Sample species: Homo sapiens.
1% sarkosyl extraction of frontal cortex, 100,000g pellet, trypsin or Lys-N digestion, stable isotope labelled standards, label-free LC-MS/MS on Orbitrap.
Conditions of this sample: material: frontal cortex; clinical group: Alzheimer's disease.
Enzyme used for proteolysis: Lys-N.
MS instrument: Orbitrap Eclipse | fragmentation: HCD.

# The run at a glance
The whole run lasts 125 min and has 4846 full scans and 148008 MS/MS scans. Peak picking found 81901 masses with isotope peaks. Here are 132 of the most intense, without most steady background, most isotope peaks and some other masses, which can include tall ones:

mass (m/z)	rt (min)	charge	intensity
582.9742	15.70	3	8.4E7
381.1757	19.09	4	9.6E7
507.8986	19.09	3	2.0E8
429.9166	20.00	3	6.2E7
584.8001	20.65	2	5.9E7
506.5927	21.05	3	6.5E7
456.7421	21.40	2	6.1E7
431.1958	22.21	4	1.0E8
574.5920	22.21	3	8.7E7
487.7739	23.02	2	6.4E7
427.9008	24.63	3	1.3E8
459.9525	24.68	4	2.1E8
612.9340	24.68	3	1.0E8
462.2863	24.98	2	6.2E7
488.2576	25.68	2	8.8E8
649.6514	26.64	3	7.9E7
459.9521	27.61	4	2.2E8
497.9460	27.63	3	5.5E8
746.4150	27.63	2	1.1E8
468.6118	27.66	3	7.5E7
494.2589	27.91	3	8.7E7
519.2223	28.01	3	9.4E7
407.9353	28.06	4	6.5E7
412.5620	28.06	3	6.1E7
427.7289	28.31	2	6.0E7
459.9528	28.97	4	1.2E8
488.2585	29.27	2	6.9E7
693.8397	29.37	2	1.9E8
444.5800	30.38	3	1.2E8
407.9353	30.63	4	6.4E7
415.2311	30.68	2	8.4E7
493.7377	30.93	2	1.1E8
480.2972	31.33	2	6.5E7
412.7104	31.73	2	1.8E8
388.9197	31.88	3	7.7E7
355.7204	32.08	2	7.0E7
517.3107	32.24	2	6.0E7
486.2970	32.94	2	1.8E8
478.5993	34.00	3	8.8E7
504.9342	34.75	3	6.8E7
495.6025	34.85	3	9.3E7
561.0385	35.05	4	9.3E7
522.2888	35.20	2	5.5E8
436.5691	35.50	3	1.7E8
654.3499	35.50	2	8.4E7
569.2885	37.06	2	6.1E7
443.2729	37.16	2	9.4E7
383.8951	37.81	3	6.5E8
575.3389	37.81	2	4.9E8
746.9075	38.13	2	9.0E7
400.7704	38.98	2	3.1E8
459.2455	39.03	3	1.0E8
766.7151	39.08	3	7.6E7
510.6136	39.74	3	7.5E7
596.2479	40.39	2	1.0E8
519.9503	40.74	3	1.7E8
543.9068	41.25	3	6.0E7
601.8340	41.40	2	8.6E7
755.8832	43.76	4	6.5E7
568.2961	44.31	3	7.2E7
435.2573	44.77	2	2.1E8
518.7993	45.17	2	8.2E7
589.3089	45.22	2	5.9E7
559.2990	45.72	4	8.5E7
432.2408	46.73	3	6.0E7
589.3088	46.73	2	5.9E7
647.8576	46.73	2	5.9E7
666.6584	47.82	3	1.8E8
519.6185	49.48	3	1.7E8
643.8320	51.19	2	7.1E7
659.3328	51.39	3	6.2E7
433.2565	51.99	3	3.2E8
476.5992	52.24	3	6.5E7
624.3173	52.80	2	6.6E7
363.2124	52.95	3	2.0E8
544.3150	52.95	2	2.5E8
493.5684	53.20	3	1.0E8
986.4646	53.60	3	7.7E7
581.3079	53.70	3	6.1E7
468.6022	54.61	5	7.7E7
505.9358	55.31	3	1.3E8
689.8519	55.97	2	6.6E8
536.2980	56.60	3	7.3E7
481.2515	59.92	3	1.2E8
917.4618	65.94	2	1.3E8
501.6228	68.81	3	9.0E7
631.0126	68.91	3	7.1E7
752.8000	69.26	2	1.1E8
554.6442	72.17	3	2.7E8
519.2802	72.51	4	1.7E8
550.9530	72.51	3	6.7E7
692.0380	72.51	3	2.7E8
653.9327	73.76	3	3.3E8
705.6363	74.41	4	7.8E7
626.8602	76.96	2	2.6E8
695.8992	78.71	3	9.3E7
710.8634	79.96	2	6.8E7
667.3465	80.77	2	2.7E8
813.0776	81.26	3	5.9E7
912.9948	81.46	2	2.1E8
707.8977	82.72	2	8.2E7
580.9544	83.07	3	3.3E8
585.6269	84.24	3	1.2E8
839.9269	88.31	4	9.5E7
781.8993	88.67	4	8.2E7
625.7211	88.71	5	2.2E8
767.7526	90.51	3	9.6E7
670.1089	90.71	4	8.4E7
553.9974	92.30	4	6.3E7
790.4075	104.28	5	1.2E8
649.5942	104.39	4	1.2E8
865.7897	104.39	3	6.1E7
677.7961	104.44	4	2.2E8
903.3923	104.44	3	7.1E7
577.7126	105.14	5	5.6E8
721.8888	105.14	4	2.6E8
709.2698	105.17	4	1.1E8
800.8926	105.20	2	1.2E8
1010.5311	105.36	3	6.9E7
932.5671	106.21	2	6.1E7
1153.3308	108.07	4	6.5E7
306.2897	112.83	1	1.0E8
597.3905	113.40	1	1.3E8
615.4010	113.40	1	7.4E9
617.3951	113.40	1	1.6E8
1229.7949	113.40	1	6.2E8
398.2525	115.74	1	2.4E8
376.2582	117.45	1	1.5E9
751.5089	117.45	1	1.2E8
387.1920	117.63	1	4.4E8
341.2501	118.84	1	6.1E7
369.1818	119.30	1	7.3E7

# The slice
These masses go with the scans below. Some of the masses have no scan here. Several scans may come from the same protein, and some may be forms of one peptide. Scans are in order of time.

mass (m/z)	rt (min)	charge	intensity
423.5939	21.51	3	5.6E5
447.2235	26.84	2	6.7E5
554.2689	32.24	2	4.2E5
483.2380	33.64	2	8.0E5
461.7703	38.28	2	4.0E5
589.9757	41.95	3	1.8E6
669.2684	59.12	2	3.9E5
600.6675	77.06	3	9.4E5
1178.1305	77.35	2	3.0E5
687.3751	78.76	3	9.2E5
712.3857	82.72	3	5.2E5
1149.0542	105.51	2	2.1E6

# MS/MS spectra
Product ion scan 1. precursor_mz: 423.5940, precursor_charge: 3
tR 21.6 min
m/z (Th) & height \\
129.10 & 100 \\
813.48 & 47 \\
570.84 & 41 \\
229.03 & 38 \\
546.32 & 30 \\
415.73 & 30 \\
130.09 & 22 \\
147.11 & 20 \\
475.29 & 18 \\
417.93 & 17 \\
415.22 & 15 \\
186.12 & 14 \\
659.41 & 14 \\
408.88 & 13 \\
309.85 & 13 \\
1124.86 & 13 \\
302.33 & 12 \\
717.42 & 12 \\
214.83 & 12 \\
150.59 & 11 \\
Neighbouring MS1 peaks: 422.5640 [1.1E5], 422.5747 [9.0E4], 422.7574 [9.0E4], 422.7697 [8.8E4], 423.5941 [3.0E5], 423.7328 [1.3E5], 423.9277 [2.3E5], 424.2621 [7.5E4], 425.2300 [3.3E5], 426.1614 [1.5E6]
Peak assignments: {"y1-H2O": 129.10, "y1-NH3": 130.09, "y1": 147.11, "y5": 475.29, "y6": 546.32, "y13 2+": 570.84, "y7": 659.41, "y9": 813.48}
Suggested sequence: KAAGKGPLATGGIK
Probability: 90%
Next best: nothing close

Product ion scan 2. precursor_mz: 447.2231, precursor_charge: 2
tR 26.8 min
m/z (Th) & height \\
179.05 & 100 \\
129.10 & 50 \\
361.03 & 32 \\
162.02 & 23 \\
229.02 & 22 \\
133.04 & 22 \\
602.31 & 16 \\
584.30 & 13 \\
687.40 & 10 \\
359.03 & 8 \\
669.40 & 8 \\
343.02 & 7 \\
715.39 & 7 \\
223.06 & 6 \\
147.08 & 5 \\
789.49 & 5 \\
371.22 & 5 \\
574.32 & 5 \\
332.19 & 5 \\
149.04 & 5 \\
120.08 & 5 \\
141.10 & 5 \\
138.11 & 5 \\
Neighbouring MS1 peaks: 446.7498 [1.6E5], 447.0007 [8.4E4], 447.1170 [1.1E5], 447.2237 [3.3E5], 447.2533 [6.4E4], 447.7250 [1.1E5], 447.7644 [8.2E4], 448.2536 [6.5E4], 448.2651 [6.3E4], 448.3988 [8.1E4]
Peak assignments: {"imm(C(cam))": 133.04, "y1": 179.05, "b3": 371.22, "a6": 574.32, "b6-H2O": 584.30, "b6": 602.31, "a7": 687.40, "b7": 715.39}
Suggested sequence: KLESGSIC(cam)
Probability: 80%
Next best: nothing close

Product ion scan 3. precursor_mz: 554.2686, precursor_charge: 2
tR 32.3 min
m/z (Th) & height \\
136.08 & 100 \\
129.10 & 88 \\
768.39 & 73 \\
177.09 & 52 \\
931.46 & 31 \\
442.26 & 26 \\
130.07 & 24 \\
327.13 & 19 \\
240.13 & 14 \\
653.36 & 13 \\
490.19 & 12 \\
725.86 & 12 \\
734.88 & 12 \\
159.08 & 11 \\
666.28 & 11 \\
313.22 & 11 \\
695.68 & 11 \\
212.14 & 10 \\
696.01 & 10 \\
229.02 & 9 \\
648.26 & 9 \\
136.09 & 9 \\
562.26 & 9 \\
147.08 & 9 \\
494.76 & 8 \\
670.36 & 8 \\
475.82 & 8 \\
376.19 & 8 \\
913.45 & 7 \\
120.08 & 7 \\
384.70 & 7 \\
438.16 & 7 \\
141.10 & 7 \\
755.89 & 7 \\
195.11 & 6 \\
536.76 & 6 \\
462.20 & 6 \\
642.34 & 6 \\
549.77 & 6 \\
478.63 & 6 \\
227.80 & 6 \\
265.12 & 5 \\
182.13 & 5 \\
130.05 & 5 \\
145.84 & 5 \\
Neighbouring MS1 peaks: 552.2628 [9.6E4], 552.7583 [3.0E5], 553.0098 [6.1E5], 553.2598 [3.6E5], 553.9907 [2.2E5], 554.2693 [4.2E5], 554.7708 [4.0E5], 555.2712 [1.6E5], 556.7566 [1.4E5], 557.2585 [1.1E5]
Peak assignments: {"imm(Y)": 136.08, "y2-H2O": 159.08, "y2": 177.09, "b2-H2O": 182.13, "internal-YT": 265.12, "b3": 313.22, "internal-PND": 327.13, "b7-NH3 2+": 376.19, "b7 2+": 384.70, "b4": 442.26, "internal-PNDY": 490.19, "y6-H2O": 648.26, "b6": 653.36, "y6": 666.28, "b7": 768.39, "b8-H2O": 913.45, "b8": 931.46}
Suggested sequence: KAIEPNDYTG
Probability: 99%
Next best: nothing close

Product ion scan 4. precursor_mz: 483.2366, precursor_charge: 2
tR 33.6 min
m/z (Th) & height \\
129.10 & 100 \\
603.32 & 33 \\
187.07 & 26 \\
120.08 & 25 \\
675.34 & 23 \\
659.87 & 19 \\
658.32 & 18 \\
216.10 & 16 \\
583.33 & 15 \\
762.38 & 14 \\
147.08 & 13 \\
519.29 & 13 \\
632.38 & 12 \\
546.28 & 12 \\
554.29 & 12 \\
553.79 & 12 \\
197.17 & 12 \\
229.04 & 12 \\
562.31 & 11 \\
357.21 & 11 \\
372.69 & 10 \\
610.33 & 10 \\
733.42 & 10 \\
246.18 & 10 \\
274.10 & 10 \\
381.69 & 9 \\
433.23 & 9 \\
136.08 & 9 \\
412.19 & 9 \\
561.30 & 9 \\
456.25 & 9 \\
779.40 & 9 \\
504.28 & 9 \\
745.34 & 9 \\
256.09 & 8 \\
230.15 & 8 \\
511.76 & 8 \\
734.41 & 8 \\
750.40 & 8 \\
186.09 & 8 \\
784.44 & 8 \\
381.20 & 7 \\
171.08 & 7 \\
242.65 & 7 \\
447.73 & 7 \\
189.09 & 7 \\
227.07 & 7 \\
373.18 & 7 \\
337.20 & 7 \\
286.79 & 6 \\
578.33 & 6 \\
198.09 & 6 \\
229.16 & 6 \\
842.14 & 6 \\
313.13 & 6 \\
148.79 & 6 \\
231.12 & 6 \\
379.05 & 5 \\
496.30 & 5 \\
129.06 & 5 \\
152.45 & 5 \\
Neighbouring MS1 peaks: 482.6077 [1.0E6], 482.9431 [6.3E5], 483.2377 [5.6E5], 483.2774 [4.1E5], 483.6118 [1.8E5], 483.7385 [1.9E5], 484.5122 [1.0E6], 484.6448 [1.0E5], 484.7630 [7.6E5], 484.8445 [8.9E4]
Peak assignments: {"imm(F)": 120.08, "y2-H2O": 186.09, "y2-NH3": 187.07, "y3-NH3": 274.10, "b3": 357.21, "b7-H2O 2+": 372.69, "b7-NH3 2+": 373.18, "b7 2+": 381.69, "b4": 504.28, "b5": 561.30, "b6-NH3": 658.32, "b6": 675.34, "b7": 762.38}
Suggested sequence: KLDFGNSQG
Probability: 90%
Next best: nothing close

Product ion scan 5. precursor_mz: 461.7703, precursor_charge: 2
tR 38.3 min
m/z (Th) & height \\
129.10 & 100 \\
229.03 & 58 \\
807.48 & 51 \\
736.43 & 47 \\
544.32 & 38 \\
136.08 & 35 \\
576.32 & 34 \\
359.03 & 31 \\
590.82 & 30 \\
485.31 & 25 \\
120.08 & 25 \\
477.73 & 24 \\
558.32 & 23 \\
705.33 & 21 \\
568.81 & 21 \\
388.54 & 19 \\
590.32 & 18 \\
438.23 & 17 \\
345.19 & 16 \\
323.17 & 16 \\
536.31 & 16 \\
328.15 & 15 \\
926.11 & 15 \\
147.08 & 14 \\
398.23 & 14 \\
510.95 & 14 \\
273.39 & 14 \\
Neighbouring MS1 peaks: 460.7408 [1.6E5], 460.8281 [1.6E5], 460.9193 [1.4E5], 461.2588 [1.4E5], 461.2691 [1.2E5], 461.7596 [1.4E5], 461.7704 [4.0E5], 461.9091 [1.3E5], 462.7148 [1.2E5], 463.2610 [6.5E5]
Peak assignments: {"y5": 438.23, "b5": 485.31, "b8": 736.43, "b9": 807.48}
Suggested sequence: KSVVAPPGAP
Probability: 85%
Next best: nothing close

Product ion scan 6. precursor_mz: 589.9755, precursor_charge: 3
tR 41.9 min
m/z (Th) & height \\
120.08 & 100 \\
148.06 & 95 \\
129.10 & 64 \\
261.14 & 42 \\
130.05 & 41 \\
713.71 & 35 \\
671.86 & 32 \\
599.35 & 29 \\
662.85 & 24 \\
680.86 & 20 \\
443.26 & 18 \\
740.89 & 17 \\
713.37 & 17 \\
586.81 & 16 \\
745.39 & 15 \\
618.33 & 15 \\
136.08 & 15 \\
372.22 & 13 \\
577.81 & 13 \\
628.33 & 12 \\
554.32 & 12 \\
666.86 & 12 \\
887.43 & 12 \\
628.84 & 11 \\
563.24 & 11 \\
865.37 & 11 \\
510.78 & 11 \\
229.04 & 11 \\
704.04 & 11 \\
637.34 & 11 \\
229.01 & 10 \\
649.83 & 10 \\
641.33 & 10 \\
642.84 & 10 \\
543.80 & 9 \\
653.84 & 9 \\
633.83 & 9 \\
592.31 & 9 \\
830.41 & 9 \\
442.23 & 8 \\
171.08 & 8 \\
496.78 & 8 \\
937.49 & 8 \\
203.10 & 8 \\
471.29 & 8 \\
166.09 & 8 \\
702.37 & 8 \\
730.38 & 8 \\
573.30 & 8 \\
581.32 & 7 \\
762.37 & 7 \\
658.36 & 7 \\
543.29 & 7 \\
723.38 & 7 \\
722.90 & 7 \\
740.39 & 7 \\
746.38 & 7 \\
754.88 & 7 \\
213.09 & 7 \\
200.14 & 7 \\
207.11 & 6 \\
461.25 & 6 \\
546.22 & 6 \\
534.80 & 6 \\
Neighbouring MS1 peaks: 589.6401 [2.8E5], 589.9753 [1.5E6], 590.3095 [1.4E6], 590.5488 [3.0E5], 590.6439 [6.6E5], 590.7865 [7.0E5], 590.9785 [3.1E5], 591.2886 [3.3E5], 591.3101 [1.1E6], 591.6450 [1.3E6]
Peak assignments: {"imm(F)": 120.08, "y1-H2O": 130.05, "y1": 148.06, "b2": 200.14, "y2": 261.14, "b4": 372.22, "b5": 443.26, "b12-H2O 2+": 577.81, "b12 2+": 586.81, "b7": 599.35, "b13-H2O 2+": 628.33, "b13 2+": 637.34, "b14-H2O 2+": 671.86, "b14 2+": 680.86, "b15-H2O 2+": 745.39}
Suggested sequence: KATAAGVKQTESTSFLE
Probability: 99%
Next best: nothing close

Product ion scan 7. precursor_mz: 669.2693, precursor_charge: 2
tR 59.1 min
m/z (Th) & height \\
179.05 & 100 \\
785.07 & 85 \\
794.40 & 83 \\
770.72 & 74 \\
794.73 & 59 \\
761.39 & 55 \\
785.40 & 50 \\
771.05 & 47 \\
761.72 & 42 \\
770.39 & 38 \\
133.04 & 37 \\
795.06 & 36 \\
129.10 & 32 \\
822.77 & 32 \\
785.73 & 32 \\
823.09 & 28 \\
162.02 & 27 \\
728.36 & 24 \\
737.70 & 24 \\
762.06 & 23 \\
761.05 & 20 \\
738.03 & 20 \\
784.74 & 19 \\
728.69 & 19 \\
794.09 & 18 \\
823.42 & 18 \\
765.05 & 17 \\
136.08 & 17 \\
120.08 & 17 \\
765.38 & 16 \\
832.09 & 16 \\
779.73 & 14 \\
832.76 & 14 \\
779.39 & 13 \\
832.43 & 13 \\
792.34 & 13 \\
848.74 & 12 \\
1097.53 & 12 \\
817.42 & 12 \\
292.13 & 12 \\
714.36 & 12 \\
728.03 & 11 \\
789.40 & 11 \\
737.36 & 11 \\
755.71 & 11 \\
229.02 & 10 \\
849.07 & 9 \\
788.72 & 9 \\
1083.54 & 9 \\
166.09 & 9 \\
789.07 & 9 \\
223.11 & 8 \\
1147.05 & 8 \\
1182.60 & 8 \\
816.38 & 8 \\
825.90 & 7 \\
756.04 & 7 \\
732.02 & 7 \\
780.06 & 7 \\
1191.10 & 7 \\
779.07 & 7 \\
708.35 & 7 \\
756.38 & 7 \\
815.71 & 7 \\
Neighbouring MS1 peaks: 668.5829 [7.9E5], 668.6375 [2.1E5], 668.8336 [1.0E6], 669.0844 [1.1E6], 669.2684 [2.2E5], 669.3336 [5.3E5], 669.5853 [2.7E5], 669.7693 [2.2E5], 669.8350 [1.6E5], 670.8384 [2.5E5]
Peak assignments: {"imm(F)": 120.08, "imm(C(cam))": 133.04, "imm(Y)": 136.08, "y1": 166.09, "y2": 223.11, "b7": 792.34}
Suggested sequence: KC(cam)DPAGYYC(cam)GF
Probability: 90%
Next best: nothing close

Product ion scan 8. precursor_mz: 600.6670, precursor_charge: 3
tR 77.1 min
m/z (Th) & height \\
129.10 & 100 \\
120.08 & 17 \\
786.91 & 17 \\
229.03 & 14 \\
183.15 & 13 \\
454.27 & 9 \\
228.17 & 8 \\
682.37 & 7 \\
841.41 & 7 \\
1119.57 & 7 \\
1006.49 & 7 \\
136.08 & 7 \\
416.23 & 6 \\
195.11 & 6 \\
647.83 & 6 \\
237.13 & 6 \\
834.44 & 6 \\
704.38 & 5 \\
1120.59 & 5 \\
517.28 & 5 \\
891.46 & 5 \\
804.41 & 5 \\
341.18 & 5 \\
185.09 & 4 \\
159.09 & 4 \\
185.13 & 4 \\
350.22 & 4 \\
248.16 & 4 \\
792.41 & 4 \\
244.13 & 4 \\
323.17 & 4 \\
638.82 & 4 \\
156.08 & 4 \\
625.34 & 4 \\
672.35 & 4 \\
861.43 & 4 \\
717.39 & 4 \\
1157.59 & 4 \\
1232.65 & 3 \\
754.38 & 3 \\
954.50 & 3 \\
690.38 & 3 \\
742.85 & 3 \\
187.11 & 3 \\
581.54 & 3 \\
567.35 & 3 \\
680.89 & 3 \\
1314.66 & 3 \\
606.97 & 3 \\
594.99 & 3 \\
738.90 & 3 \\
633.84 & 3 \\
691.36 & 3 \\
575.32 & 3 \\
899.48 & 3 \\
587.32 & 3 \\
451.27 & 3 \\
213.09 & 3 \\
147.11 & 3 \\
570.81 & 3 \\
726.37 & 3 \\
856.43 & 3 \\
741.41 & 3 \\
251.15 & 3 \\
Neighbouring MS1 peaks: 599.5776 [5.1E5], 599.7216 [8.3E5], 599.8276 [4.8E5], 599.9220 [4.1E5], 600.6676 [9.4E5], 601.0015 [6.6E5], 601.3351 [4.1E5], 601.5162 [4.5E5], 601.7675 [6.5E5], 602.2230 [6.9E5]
Peak assignments: {"imm(F)": 120.08, "b2": 228.17, "internal-PDK": 341.18, "y3": 416.23, "internal-VTHL": 451.27, "internal-PDKL": 454.27, "y4": 517.28, "internal-PDKLL": 567.35, "p-NH3 3+": 594.99, "y12-NH3 2+": 672.35, "y12 2+": 680.89, "internal-PDKLLD": 682.37, "y6": 717.39, "y14 2+": 786.91, "y7": 804.41, "y8": 891.46, "y9": 1006.49, "y10": 1119.57, "y11": 1232.65}
Suggested sequence: KVPDKLLDSSTVTHLF
Probability: 99%
Next best: nothing close

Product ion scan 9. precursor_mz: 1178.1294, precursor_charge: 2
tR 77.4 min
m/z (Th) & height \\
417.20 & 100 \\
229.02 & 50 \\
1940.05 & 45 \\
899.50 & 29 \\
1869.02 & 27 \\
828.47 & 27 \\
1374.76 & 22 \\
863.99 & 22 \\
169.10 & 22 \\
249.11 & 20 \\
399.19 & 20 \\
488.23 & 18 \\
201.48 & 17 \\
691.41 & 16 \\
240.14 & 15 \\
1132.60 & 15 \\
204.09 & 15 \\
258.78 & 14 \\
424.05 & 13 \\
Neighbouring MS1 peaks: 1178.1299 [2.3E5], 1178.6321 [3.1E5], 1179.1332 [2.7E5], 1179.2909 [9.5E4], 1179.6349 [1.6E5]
Peak assignments: none
Suggested sequence: none found

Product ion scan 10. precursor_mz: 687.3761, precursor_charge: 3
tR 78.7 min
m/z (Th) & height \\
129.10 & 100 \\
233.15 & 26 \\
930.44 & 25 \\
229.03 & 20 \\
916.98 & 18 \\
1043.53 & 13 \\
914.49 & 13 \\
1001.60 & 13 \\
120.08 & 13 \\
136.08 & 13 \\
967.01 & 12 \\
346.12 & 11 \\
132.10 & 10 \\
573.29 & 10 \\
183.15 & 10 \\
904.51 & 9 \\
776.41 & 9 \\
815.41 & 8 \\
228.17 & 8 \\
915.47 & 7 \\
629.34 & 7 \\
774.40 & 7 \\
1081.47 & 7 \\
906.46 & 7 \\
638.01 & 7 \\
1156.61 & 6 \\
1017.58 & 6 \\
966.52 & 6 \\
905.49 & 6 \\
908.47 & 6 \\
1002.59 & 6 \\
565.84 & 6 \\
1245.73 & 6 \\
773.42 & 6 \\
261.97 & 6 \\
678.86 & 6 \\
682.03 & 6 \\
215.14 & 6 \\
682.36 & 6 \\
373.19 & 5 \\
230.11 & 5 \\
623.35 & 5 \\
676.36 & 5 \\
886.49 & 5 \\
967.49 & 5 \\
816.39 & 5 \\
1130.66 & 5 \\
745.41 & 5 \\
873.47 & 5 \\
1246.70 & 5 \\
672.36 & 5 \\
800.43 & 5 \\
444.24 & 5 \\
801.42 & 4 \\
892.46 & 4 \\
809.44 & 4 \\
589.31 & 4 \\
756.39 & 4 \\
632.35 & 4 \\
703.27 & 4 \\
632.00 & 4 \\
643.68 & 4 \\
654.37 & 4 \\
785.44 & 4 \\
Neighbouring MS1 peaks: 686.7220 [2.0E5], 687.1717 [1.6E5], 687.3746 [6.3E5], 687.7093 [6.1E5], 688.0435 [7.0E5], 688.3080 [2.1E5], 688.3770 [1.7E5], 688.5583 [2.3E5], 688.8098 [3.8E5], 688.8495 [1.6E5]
Peak assignments: {"y1": 132.10, "y2-H2O": 215.14, "b2": 228.17, "internal-TQ": 230.11, "y2": 233.15, "internal-SEE": 346.12, "b4": 444.24, "y10 2+": 565.84, "b5": 573.29, "y11 2+": 623.35, "y7": 776.41, "y14-NH3 2+": 800.43, "b7": 815.41, "y15 2+": 873.47, "y8-H2O": 886.49, "y8": 904.51, "b16-H2O 2+": 905.49, "y16-NH3 2+": 908.47, "b16 2+": 914.49, "y16 2+": 916.98, "b8": 930.44, "y17 2+": 966.52, "y9": 1017.58, "b9": 1043.53, "y10": 1130.66, "b10": 1156.61}
Suggested sequence: KVSEEIEDIIKKGETQTL
Probability: 99%
Next best: nothing close

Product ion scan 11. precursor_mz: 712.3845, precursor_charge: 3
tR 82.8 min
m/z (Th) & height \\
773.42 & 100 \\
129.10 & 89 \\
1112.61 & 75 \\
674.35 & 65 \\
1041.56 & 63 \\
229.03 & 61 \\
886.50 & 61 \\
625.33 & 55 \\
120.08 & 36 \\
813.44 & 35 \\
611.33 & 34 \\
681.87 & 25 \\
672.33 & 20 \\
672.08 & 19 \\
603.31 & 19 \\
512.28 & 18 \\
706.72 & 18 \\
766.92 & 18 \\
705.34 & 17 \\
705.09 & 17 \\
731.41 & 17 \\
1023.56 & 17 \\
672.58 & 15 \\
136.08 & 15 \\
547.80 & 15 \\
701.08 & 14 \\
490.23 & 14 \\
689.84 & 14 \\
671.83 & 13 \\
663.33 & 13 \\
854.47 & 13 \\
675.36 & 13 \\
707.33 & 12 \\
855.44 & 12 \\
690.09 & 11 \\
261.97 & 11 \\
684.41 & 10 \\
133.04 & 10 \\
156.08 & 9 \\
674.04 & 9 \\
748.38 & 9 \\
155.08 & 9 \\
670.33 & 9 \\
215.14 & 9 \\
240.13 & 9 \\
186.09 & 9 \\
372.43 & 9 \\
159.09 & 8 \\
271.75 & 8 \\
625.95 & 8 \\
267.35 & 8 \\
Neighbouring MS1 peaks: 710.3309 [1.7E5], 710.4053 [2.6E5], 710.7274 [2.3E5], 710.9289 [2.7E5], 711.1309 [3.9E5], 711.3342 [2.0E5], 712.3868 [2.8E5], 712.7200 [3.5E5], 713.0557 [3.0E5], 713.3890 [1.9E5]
Peak assignments: {"internal-LT": 215.14, "y4": 490.23, "y9 2+": 512.28, "y10 2+": 547.80, "y5": 603.31, "b11 2+": 625.33, "y6": 674.35, "b12 2+": 681.87, "b6": 684.41, "p-NH3 3+": 706.72, "b13 2+": 731.41, "b14 2+": 766.92, "y7": 773.42, "b7": 813.44, "y8": 886.50, "y9": 1023.56, "b9": 1041.56, "b10": 1112.61}
Suggested sequence: RILTEAEIDAHLVALAERD
Probability: 99%
Next best: nothing close

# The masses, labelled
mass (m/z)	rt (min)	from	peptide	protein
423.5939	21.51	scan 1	KAAGKGPLATGGIK	TMA7
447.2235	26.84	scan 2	KLESGSIC(cam) (uncertain)	GSPT1, if the peptide is right
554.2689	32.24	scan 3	KAIEPNDYTG	GGCT
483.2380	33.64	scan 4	KLDFGNSQG	GGCT
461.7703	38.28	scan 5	KSVVAPPGAP	GSPT1
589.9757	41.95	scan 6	KATAAGVKQTESTSFLE	PSMA6
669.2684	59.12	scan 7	KC(cam)DPAGYYC(cam)GF	PSMA6
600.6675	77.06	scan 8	KVPDKLLDSSTVTHLF	PSMA6
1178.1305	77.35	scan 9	unknown	-
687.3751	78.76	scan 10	KVSEEIEDIIKKGETQTL	GGCT
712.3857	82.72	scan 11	RILTEAEIDAHLVALAERD	PSMA6
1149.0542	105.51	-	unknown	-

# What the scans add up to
- Scans 3, 4 and 10: 3 peptides of Gamma-glutamylcyclotransferase (GGCT, O75223). These scans cover residues 50-58 and 161-188 of its 188 residues.
- Scans 6, 7, 8 and 11: 4 peptides of Proteasome subunit alpha type-6 (PSMA6, P60900). These scans cover residues 55-70, 153-180 and 228-246 of its 246 residues.